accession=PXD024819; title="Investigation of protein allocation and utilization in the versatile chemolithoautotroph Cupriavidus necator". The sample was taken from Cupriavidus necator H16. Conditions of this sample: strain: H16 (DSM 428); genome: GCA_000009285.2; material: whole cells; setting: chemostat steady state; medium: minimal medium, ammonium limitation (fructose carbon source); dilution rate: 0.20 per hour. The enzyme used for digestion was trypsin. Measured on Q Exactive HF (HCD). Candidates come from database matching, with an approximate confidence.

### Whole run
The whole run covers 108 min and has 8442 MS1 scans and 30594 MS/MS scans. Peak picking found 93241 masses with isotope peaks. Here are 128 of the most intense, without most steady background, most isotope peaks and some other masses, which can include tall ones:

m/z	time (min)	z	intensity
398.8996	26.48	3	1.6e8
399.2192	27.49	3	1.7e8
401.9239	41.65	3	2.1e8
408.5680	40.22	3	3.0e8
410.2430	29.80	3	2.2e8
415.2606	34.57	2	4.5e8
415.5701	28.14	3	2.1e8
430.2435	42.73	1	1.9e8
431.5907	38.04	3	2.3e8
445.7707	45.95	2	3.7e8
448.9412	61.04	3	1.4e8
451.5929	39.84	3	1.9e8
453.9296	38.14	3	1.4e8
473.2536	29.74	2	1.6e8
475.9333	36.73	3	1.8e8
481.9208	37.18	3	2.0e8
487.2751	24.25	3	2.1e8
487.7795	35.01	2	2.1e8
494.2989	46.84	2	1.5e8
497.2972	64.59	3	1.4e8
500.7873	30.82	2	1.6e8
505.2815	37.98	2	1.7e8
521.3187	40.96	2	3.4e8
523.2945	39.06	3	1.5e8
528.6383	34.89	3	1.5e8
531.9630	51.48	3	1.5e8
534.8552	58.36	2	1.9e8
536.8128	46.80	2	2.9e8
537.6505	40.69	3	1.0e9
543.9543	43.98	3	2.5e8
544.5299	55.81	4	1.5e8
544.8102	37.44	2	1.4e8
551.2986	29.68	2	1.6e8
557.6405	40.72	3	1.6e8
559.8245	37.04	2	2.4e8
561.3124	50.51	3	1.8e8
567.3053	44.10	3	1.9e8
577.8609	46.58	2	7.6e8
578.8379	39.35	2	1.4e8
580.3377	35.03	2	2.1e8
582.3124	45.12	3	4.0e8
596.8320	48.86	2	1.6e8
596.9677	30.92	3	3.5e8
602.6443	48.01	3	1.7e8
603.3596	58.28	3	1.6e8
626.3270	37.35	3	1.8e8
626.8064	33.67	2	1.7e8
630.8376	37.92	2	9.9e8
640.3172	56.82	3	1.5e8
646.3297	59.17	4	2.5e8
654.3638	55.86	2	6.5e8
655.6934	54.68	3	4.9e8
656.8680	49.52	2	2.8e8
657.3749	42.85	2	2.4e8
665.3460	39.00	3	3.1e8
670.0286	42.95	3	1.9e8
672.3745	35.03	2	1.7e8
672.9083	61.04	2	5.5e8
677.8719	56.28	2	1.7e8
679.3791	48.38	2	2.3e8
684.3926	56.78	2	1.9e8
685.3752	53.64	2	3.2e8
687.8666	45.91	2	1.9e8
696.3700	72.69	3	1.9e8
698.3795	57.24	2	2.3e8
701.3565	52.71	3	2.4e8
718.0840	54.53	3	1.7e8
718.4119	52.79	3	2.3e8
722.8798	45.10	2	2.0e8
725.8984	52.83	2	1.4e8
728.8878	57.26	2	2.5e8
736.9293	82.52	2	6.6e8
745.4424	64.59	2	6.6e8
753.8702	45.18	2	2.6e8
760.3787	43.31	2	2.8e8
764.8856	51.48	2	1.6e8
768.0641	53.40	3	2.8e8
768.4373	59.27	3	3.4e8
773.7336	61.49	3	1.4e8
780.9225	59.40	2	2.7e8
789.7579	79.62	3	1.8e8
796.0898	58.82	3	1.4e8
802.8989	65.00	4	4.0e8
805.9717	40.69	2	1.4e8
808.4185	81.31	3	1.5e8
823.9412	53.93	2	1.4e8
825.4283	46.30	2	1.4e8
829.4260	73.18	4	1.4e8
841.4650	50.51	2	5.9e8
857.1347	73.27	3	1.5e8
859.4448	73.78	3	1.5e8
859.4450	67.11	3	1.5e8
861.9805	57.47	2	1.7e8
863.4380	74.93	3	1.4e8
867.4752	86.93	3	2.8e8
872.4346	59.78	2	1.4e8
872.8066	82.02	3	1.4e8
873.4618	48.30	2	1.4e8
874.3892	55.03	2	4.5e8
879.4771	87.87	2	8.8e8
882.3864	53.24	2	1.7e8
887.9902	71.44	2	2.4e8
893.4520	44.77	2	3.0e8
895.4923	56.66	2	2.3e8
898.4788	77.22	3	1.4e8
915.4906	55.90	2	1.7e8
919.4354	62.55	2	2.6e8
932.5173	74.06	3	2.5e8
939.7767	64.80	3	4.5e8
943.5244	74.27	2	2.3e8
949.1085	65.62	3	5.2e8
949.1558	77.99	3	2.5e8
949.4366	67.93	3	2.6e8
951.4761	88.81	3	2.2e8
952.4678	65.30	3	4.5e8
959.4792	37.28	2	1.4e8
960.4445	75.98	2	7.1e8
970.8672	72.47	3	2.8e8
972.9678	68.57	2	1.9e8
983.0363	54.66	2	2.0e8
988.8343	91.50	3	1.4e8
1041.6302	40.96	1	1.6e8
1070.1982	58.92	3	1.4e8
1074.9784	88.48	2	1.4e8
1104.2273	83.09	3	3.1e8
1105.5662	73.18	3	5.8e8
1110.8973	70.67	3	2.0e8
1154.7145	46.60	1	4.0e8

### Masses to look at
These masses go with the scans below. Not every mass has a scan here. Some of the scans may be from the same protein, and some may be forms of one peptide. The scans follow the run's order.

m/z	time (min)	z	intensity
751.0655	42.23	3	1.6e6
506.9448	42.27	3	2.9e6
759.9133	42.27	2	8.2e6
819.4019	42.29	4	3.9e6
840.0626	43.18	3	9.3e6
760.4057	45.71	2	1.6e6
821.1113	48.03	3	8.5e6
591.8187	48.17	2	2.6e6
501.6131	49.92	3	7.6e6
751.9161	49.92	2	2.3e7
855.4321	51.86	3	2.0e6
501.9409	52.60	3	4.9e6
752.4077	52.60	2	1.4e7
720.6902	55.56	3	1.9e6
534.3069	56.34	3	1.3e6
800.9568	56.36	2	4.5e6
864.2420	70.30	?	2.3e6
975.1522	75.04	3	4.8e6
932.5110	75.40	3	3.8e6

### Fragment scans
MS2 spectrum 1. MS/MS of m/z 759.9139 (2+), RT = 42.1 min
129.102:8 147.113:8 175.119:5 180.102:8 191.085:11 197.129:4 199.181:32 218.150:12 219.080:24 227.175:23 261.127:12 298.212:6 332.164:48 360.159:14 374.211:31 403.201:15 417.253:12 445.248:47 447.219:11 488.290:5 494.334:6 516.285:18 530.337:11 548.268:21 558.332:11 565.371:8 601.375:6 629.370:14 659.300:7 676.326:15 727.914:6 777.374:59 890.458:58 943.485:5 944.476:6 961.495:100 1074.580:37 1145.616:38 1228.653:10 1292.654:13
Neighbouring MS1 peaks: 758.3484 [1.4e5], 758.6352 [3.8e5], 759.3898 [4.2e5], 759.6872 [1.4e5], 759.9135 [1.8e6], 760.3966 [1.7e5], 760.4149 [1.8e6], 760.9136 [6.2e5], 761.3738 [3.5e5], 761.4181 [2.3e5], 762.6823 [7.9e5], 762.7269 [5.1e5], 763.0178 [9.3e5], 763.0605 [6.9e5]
Match: ILM[+15.9949]ALALTQTNDAK
Reliability: high, 99%
Annotated peaks: y1 (147.113); y2 (218.150); y4 (447.219); y5 (548.268); y6 (676.326); y7 (777.374); y8 (890.458); y9 (961.495); y10 (1074.580); y11 (1145.616); y12 (1292.654); b2 (227.175); b3 (374.211); b4 (445.248); b5 (558.332); b6 (629.370); y1-H2O (129.102); y6-NH3 (659.300); y9-H2O (943.485); y9-NH3 (944.476); y12-CH4SO (1228.653); b5-CH4SO (494.334); b6-CH4SO (565.371); a2 (199.181); a4 (417.253); a5 (530.337); a6 (601.375); precursor-CH4SO^2 (727.914); M[+15.9949]A-CO internal (191.085); M[+15.9949]A internal (219.080); LM[+15.9949] internal (261.127); LAL internal (298.212); LM[+15.9949]A internal (332.164); M[+15.9949]ALA internal (403.201)

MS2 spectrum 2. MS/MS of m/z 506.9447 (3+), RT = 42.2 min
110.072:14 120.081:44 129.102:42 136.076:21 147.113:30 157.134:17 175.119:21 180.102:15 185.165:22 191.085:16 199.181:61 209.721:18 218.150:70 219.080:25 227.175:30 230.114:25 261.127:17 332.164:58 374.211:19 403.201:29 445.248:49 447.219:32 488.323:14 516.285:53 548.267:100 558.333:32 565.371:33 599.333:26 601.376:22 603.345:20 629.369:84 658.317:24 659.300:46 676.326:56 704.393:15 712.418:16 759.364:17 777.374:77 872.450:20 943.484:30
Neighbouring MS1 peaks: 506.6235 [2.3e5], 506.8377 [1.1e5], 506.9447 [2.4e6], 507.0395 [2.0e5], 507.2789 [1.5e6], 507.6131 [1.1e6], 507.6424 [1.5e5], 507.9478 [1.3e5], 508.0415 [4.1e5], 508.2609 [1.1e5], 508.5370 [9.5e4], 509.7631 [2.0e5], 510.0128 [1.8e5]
Same neutral mass as scan 1, at another charge and at about the same time. The peaks in common include that scan's b5, b6, y1, y2, y4, y5, y6 and y7.
Match: ILM[+15.9949]ALALTQTNDAK
Reliability: high, 99%
Annotated peaks: y1 (147.113); y2 (218.150); y4 (447.219); y5 (548.267); y6 (676.326); y7 (777.374); b2 (227.175); b3 (374.211); b4 (445.248); b5 (558.333); b6 (629.369); y1-H2O (129.102); y6-H2O (658.317); y6-NH3 (659.300); y7-H2O (759.364); y8-H2O (872.450); y9-H2O (943.484); b6-CH4SO (565.371); a2 (199.181); a6 (601.376); M[+15.9949]A-CO internal (191.085); M[+15.9949]A internal (219.080); TQ internal (230.114); LM[+15.9949] internal (261.127); LM[+15.9949]A internal (332.164); M[+15.9949]ALA internal (403.201)

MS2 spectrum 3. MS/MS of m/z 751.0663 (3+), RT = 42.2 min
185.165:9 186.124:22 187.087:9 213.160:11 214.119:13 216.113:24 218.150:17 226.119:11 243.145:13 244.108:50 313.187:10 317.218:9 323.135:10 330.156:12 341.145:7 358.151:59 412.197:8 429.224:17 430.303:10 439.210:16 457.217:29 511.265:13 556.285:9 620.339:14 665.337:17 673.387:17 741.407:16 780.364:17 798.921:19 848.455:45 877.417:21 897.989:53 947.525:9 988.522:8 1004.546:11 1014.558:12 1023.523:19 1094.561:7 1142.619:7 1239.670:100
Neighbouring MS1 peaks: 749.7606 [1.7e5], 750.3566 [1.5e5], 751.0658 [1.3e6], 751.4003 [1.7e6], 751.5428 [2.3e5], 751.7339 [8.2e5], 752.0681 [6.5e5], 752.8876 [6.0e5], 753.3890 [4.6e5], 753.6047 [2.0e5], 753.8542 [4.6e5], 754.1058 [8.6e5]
Match: GWNVVVDNKPGAGGNIGADIVAK
Reliability: fairly high, 95%
Annotated peaks: y2 (218.150); y3 (317.218); y4 (430.303); y7 (673.387); y11 (1014.558); y13 (1142.619); y14 (1239.670); y14^2 (620.339); y16^2 (741.407); y17^2 (798.921); y18^2 (848.455); y19^2 (897.989); y20^2 (947.525); y21^2 (1004.546); b2 (244.108); b3 (358.151); b4 (457.217); b5 (556.285); b4-H2O (439.210); a2 (216.113); a3 (330.156); a4 (429.224); IV-CO internal (185.165); NV-CO internal (186.124); IV internal (213.160); NV internal (214.119); PGA internal (226.119); NK internal (243.145); NVV internal (313.187)

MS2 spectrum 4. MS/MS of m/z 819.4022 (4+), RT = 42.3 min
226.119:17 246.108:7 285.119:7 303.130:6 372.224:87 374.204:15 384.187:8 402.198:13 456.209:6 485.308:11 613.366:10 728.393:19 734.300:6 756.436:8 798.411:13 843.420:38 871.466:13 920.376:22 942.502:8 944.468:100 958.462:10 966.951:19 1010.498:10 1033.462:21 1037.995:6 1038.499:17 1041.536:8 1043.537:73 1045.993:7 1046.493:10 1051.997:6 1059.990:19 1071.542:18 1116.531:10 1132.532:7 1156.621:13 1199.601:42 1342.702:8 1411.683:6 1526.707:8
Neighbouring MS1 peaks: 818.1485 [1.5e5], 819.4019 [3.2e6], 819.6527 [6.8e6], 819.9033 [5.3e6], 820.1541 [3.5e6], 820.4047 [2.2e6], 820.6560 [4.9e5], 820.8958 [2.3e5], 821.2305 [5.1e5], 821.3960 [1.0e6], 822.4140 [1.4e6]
Match: TGSGVVVRN[+0.9840]AEQPDDKYDWIVTDDQLPQK
Reliability: high, 98%
Annotated peaks: y3 (372.224); y4 (485.308); y5 (613.366); y6 (728.393); y7 (843.420); y8 (944.468); y9 (1043.537); y10 (1156.621); y11 (1342.702); y17^2 (1038.499); y24^3 (958.462); y26^3 (1010.498); b3 (246.108); b4 (303.130); b5 (402.198); b8 (756.436); b9 (871.466); b10 (942.502); b11 (1071.542); b12 (1199.601); b14 (1411.683); b15 (1526.707); b18^2 (966.951); b19^2 (1059.990); b20^2 (1116.531); b4-H2O (285.119); b5-H2O (384.187); a5 (374.204); QP internal (226.119); PDDK internal (456.209); PDDKYD internal (734.300)

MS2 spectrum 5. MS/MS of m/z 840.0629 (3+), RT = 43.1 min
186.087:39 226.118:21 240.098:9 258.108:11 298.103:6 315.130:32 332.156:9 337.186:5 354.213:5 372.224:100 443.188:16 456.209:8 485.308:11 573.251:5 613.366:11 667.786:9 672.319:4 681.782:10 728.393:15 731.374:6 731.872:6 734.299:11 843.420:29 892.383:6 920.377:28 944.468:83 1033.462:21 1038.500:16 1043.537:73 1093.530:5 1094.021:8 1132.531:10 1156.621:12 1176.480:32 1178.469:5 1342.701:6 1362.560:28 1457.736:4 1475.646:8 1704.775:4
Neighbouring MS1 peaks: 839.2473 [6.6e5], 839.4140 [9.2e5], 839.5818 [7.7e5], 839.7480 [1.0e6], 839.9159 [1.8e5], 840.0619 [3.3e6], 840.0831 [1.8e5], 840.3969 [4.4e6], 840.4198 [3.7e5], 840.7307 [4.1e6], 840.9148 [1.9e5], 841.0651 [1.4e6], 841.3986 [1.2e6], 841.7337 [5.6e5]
Relative to scan 4, the neutral mass is about 756.41 Da lighter. The peaks in common include that scan's y5, y6, y7, y8, y9, y10, y11 and y17^2. Shifted by that mass, divided by the ion's charge: that scan's b10 to 186.087 (b2 here), b11 to 315.130 (b3 here), b12 to 443.188 (b4 here), b19^2 to 681.782 (b11^2 here).
Match: NAEQPDDKYDWIVTDDQLPQK
Reliability: high, 99%
Annotated peaks: y3 (372.224); y4 (485.308); y5 (613.366); y6 (728.393); y7 (843.420); y8 (944.468); y9 (1043.537); y10 (1156.621); y11 (1342.701); y12 (1457.736); y17^2 (1038.500); b2 (186.087); b3 (315.130); b4 (443.188); b10 (1176.480); b11 (1362.560); b11^2 (681.782); b12 (1475.646); y3-H2O (354.213); y18-H2O^2 (1093.530); y18-NH3^2 (1094.021); b3-NH3 (298.103); QP internal (226.118); EQ-H2O internal (240.098); EQ internal (258.108); PDDK internal (456.209); PDDKYD internal (734.299)

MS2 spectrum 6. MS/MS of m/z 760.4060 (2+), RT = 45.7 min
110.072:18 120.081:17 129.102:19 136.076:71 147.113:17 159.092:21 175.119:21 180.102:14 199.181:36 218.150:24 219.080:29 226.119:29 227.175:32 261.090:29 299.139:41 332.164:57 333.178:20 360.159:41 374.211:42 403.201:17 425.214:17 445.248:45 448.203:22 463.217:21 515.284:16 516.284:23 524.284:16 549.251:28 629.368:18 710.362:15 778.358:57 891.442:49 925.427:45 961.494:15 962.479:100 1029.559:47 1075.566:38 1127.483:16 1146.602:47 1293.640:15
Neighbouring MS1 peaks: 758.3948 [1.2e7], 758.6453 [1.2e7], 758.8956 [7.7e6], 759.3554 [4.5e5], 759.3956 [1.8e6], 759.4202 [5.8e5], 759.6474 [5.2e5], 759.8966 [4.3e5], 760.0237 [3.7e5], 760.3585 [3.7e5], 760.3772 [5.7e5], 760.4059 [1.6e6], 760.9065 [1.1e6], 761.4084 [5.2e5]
Against scan 1, the neutral mass is about 0.98 Da heavier. Shared peaks include that scan's b2, b3, b4, b6, y1 and y2. Shifted by that mass: that scan's y4 to 448.203, y5 to 549.251, y7 to 778.358, y8 to 891.442, y9 to 962.479.
Match: ILM[+15.9949]ALALTQTN[+0.9840]DAK
Reliability: high, 99%
Annotated peaks: y1 (147.113); y2 (218.150); y3 (333.178); y4 (448.203); y5 (549.251); y7 (778.358); y8 (891.442); y9 (962.479); y10 (1075.566); y11 (1146.602); y12 (1293.640); b2 (227.175); b3 (374.211); b4 (445.248); b6 (629.368); y1-H2O (129.102); a2 (199.181); M[+15.9949]A internal (219.080); LM[+15.9949]A internal (332.164); M[+15.9949]ALA internal (403.201)

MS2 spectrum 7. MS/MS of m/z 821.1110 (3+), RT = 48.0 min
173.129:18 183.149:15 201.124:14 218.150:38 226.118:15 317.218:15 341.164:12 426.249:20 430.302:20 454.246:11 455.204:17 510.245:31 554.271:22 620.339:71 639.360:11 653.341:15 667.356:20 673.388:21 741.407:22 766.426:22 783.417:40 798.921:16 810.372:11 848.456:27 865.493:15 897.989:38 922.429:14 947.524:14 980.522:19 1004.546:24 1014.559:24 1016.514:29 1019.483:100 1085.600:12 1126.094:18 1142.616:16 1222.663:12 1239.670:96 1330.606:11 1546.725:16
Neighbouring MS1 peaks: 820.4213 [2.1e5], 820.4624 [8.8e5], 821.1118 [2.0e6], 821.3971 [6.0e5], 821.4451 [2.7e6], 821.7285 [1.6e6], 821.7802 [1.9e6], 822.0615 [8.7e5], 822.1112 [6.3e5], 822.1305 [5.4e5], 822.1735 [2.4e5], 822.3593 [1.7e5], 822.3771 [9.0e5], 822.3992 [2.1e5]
Match: LPGWNVVVDNKPGAGGNIGADIVAK
Reliability: low, 50%
Lower-ranked matches: LPGWNVVVDNKPGAGGNIGADLVAK [low, 50%]
Annotated peaks, taking the likeliest candidate: y2 (218.150); y3 (317.218); y4 (430.302); y7 (673.388); y11 (1014.559); y12 (1085.600); y13 (1142.616); y14 (1239.670); y14^2 (620.339); y16^2 (741.407); y17^2 (798.921); y18^2 (848.456); y19^2 (897.989); y20^2 (947.524); y21^2 (1004.546); y23^2 (1126.094); y24^3 (783.417); b4 (454.246); b6 (667.356); b7 (766.426); b8 (865.493); b9 (980.522); b11 (1222.663); b21^2 (1016.514); y2-NH3 (201.124); a2 (183.149); a4 (426.249); a6 (639.360); PGA internal (226.118); PGWN internal (455.204); PGWNV internal (554.271); PGWNVV internal (653.341)

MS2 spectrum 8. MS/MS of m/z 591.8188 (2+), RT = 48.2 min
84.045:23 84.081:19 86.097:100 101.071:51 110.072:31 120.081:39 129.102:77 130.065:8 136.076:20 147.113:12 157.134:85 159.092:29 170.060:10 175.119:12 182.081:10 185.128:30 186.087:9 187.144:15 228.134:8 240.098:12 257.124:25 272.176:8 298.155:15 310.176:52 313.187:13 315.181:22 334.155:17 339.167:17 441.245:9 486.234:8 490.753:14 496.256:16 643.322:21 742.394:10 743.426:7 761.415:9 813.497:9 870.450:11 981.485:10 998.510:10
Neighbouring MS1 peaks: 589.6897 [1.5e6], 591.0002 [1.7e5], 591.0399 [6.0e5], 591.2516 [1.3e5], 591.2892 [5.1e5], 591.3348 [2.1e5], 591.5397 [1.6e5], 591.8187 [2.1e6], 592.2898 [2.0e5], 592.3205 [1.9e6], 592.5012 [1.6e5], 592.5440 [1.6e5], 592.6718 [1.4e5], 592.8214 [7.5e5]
Match: ALQQVFWKY
Reliability: high, 99%
Annotated peaks: y1 (182.081); y2 (310.176); y3 (496.256); y4 (643.322); y5 (742.394); y6 (870.450); y7 (998.510); b2 (185.128); b3 (313.187); b4 (441.245); y7-NH3 (981.485); a2 (157.134); QV internal (228.134); QQ internal (257.124); WK internal (315.181); FW internal (334.155); immonium Q-NH3 (84.045); immonium K-NH3 (84.081); immonium L/I (86.097); immonium Q (101.071); immonium F (120.081); immonium Y (136.076); immonium W (159.092)

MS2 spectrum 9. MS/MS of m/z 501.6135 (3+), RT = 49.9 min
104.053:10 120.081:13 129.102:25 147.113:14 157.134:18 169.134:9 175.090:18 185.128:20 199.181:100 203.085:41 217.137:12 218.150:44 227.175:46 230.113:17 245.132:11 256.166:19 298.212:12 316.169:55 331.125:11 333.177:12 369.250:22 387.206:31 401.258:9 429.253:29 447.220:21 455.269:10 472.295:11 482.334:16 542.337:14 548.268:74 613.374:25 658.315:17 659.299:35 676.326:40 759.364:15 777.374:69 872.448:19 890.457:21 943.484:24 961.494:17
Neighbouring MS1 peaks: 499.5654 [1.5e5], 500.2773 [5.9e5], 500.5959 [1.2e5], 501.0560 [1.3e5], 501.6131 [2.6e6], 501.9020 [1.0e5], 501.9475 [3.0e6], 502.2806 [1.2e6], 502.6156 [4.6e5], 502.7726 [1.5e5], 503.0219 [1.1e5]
Against scan 2, the neutral mass is about 15.99 Da lighter. The peaks in common include scan 2's b2, y1, y2, y4, y5, y6 and y7. Moved by the same mass: scan 2's b4 to 429.253, b5 to 542.337, b6 to 613.374.
Match: ILMALALTQTNDAK
Reliability: high, 99%
Annotated peaks: y1 (147.113); y2 (218.150); y3 (333.177); y4 (447.220); y5 (548.268); y6 (676.326); y7 (777.374); y8 (890.457); y9 (961.494); b2 (227.175); b4 (429.253); b5 (542.337); b6 (613.374); y1-H2O (129.102); y6-H2O (658.315); y6-NH3 (659.299); y7-H2O (759.364); y8-H2O (872.448); y9-H2O (943.484); a2 (199.181); a4 (401.258); AL-CO internal (157.134); MA-CO internal (175.090); AL internal (185.128); MA internal (203.085); LM-CO internal (217.137); TQ internal (230.113); LM internal (245.132); ALA internal (256.166); LAL internal (298.212); LMA internal (316.169); TND internal (331.125); ALAL internal (369.250); MALA internal (387.206); immonium M (104.053)

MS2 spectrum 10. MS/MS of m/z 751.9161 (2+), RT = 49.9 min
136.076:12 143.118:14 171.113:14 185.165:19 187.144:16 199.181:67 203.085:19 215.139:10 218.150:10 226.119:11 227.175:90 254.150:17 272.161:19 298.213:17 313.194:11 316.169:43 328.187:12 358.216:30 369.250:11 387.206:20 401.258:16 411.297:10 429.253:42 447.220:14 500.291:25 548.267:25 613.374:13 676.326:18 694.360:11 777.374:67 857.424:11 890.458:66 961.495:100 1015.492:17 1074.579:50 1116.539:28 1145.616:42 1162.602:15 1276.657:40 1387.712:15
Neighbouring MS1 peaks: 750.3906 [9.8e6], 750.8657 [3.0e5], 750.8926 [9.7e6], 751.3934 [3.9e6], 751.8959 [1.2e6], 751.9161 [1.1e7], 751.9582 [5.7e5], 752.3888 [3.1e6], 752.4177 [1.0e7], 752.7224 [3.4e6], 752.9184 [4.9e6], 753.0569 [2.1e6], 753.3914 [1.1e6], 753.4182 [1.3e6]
The same neutral mass as scan 9, at another charge and at about the same time. Recurring here: scan 9's b6, y2, y4, y5, y6, y7, y8 and y9.
Match: ILMALALTQTNDAK
Reliability: high, 99%
Annotated peaks: y2 (218.150); y4 (447.220); y5 (548.267); y6 (676.326); y7 (777.374); y8 (890.458); y9 (961.495); y10 (1074.579); y11 (1145.616); y12 (1276.657); b2 (227.175); b3 (358.216); b4 (429.253); b6 (613.374); a2 (199.181); a4 (401.258); LT-CO internal (187.144); MA internal (203.085); LT internal (215.139); LAL internal (298.213); LMA internal (316.169); ALAL internal (369.250); MALA internal (387.206)

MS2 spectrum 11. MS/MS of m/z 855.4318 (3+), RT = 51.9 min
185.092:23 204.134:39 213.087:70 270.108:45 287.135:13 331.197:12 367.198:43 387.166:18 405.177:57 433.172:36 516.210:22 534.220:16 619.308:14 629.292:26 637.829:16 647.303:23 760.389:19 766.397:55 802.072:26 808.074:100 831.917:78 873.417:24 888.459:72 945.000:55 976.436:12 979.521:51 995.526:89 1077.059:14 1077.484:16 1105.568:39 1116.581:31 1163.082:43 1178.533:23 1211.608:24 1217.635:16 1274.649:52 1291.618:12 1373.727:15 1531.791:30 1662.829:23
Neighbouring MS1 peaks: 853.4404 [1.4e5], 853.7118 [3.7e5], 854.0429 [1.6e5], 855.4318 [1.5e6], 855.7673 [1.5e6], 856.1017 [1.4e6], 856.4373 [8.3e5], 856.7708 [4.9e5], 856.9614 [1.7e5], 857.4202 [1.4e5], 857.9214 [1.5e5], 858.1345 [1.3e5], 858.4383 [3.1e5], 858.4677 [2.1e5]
Match: AAPDGYTLLMGTVGTHGINQSLYGK
Reliability: high, 99%
Annotated peaks: y2 (204.134); y3 (367.198); y9 (979.521); y10 (1116.581); y11 (1217.635); y12 (1274.649); y12^2 (637.829); y13 (1373.727); y15 (1531.791); y15^2 (766.397); y16 (1662.829); y16^2 (831.917); y17^2 (888.459); y18^2 (945.000); y19^2 (995.526); y20^2 (1077.059); y21^2 (1105.568); y22^2 (1163.082); y23^2 (1211.608); y23^3 (808.074); PD-CO internal (185.092); PD internal (213.087); PDG internal (270.108); PDGY internal (433.172); PDGYT internal (534.220); PDGYTL internal (647.303)

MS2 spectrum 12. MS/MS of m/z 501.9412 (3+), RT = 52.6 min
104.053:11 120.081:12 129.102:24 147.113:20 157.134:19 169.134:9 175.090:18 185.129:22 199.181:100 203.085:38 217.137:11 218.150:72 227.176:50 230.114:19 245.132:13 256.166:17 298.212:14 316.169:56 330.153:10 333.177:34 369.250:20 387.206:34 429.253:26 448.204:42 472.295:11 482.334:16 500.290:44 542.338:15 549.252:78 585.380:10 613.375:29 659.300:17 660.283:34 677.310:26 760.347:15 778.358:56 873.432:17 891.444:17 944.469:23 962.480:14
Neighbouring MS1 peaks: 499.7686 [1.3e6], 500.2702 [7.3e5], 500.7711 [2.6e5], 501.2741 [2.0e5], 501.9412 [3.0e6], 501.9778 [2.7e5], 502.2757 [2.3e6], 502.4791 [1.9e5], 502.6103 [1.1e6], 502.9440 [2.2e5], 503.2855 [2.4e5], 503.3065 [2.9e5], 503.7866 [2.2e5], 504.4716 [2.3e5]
Compared with scan 9, the neutral mass is about 0.98 Da heavier. The peaks in common include that scan's b2, b4, b5, b6, y1, y2 and y3. Shifted by that mass: scan 9's y4 to 448.204, y5 to 549.252, y6 to 677.310, y7 to 778.358, y8 to 891.444.
Match: ILMALALTQTN[+0.9840]DAK
Reliability: high, 99%
Annotated peaks: y1 (147.113); y2 (218.150); y3 (333.177); y4 (448.204); y5 (549.252); y6 (677.310); y7 (778.358); y8 (891.444); y9 (962.480); b2 (227.176); b4 (429.253); b5 (542.338); b6 (613.375); y1-H2O (129.102); y6-H2O (659.300); y6-NH3 (660.283); y6-H2O^2 (330.153); y7-H2O (760.347); y8-H2O (873.432); y9-H2O (944.469); a2 (199.181); a6 (585.380); AL-CO internal (157.134); MA-CO internal (175.090); AL internal (185.129); MA internal (203.085); LM-CO internal (217.137); TQ internal (230.114); LM internal (245.132); ALA internal (256.166); LAL internal (298.212); LMA internal (316.169); ALAL internal (369.250); MALA internal (387.206); immonium M (104.053)

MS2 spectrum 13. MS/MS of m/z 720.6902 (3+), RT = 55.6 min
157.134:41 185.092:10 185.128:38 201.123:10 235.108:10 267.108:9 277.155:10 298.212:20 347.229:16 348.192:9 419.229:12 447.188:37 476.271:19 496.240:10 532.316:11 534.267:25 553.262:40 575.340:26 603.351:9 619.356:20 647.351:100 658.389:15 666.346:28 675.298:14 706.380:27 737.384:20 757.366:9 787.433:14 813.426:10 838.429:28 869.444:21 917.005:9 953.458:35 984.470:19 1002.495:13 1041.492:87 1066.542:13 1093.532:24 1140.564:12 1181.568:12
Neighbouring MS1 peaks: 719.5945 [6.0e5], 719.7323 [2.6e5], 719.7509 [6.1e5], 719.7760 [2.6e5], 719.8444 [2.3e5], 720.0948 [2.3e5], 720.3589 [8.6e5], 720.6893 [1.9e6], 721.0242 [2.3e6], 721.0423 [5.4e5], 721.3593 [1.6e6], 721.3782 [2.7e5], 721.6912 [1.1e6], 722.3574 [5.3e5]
Match: AIIYAATGN[+0.9840]GSVGDYMVESLK
Reliability: fairly high, 90%
Annotated peaks: y3 (347.229); y4 (476.271); y5 (575.340); y6 (706.380); y7 (869.444); y8 (984.470); y9 (1041.492); y10 (1140.564); b2 (185.128); b3 (298.212); b5 (532.316); b6 (603.351); b11-H2O (1002.495); a2 (157.134); SL internal (201.123); YA internal (235.108); IY internal (277.155); IYA internal (348.192); IYAA internal (419.229); MVES internal (447.188)

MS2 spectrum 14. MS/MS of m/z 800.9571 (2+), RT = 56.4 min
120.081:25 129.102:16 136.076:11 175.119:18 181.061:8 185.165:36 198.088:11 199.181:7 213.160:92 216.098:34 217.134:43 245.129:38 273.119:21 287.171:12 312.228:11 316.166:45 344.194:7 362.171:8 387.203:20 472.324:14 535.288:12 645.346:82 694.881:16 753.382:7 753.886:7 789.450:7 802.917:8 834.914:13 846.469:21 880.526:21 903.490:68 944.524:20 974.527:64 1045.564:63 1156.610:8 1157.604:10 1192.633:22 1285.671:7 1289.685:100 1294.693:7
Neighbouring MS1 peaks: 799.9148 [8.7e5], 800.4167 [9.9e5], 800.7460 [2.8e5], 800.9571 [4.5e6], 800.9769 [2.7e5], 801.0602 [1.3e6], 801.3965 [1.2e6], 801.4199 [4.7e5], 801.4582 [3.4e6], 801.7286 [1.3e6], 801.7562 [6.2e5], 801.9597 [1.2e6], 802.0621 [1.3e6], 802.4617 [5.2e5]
Match: LVVPFAAGGTTDILAR
Reliability: high, 99%
Annotated peaks: y1 (175.119); y4 (472.324); y7 (789.450); y8 (846.469); y9 (903.490); y10 (974.527); y11 (1045.564); y12 (1192.633); y13 (1289.685); y13^2 (645.346); y14^2 (694.881); b2 (213.160); b3 (312.228); a2 (185.165); GGT-H2O internal (198.088); GGT internal (216.098); PF-CO internal (217.134); PF internal (245.129); PFA internal (316.166); VPF internal (344.194); PFAA internal (387.203); immonium F (120.081)

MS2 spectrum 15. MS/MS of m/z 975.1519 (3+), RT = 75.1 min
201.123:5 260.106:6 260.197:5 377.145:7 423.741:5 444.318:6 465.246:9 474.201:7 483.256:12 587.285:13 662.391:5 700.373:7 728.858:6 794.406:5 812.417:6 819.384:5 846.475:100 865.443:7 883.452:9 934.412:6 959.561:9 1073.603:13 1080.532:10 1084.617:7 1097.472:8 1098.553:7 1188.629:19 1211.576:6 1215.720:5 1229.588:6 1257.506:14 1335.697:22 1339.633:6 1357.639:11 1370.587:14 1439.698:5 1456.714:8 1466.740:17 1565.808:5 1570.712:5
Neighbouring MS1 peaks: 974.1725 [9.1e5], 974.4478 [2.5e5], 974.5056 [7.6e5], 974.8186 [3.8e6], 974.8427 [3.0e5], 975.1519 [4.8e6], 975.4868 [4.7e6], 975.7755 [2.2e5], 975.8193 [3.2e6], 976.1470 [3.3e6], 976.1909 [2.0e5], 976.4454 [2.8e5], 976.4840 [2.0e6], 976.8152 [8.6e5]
Match: GSGPALTDLAGGTMQVMFDNLPSSMALIK via the M+1 peak
Reliability: high, 99%
Annotated peaks: y2 (260.197); y4 (444.318); y6 (662.391); y8 (846.475); y8^2 (423.741); y9 (959.561); y10 (1073.603); y11 (1188.629); y12 (1335.697); y13 (1466.740); y14 (1565.808); b6 (483.256); b9 (812.417); b10 (883.452); b13 (1098.553); b14 (1229.588); b15 (1357.639); b16 (1456.714); b6-H2O (465.246); b9-H2O (794.406); b10-H2O (865.443); b13-H2O (1080.532); b14-H2O (1211.576); b15-H2O (1339.633); b17-NH3 (1570.712); MQ internal (260.106); FDN internal (377.145); PSSMA internal (474.201); PSSMAL internal (587.285)

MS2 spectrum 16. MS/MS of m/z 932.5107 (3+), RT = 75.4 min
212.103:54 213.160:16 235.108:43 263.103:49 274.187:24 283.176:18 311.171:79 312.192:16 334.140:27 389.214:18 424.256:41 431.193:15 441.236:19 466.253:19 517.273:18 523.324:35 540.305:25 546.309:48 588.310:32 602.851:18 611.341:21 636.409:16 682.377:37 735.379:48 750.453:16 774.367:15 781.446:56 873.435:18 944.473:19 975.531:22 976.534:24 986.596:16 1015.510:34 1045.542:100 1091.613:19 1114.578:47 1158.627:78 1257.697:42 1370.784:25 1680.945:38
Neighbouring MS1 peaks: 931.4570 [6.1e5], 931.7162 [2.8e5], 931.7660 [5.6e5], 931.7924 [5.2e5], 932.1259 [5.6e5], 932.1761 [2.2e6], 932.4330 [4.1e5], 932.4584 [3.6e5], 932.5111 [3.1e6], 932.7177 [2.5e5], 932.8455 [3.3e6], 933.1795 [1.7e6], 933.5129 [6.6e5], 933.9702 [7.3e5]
Match: DFAPITEVAAVPNVLVLNPVFAQQNK via the M+1 peak
Reliability: high, 99%
Annotated peaks: y3 (389.214); y4 (517.273); y5 (588.310); y6 (735.379); y8^2 (466.253); y9 (1045.542); y10 (1158.627); y11 (1257.697); y12 (1370.784); y15 (1680.945); b2 (263.103); b3 (334.140); b4 (431.193); b7 (774.367); b8 (873.435); b9 (944.473); b10 (1015.510); b11 (1114.578); a2 (235.108); PN internal (212.103); VL internal (213.160); VPN internal (311.171); PIT internal (312.192); PNVL internal (424.256); PITE internal (441.236); PNVLV internal (523.324); PITEV internal (540.305); PITEVA internal (611.341); PNVLVL internal (636.409)

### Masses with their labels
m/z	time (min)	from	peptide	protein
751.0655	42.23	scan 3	GWNVVVDNKPGAGGNIGADIVAK	Probable extra-cytoplasmic solute receptor (Q0K6L2)
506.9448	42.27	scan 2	ILM[+15.9949]ALALTQTNDAK	ansA
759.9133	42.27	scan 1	ILM[+15.9949]ALALTQTNDAK	ansA
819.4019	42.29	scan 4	TGSGVVVRN[+0.9840]AEQPDDKYDWIVTDDQLPQK	ansA
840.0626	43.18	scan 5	NAEQPDDKYDWIVTDDQLPQK	ansA
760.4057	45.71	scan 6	ILM[+15.9949]ALALTQTN[+0.9840]DAK	ansA
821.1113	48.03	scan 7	LPGWNVVVDNKPGAGGNIGADIVAK (I or L uncertain)	Probable extra-cytoplasmic solute receptor (Q0K6L2)
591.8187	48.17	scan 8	ALQQVFWKY	ansA
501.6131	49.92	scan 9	ILMALALTQTNDAK	ansA
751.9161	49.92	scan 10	ILMALALTQTNDAK	ansA
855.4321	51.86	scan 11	AAPDGYTLLMGTVGTHGINQSLYGK	Probable extra-cytoplasmic solute receptor (Q0K6L2)
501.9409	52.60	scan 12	ILMALALTQTN[+0.9840]DAK	ansA
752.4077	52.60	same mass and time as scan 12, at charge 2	ILMALALTQTN[+0.9840]DAK	ansA
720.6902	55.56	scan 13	AIIYAATGN[+0.9840]GSVGDYMVESLK	ansA
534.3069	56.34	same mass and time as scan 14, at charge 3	LVVPFAAGGTTDILAR	Probable extra-cytoplasmic solute receptor (Q0K6L2)
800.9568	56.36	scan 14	LVVPFAAGGTTDILAR	Probable extra-cytoplasmic solute receptor (Q0K6L2)
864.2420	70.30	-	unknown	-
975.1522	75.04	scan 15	GSGPALTDLAGGTMQVMFDNLPSSMALIK via the M+1 peak	Probable extra-cytoplasmic solute receptor (Q0K6L2)
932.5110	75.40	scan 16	DFAPITEVAAVPNVLVLNPVFAQQNK via the M+1 peak	Probable extra-cytoplasmic solute receptor (Q0K6L2)

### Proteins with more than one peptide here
- Scans 1, 2, 4, 5, 6, 8, 9, 10, 12 and 13: 5 peptides of Asparaginase (ansA, Q0KAG0). These scans cover residues 286-306, 321-349 and 352-374 of its 374 residues.
- Scans 3, 7, 11, 14, 15 and 16: 6 peptides of Probable extra-cytoplasmic solute receptor (H16_A3285, Q0K6L2). These scans cover residues 38-53, 62-111, 119-144 and 195-223 of its 333 residues.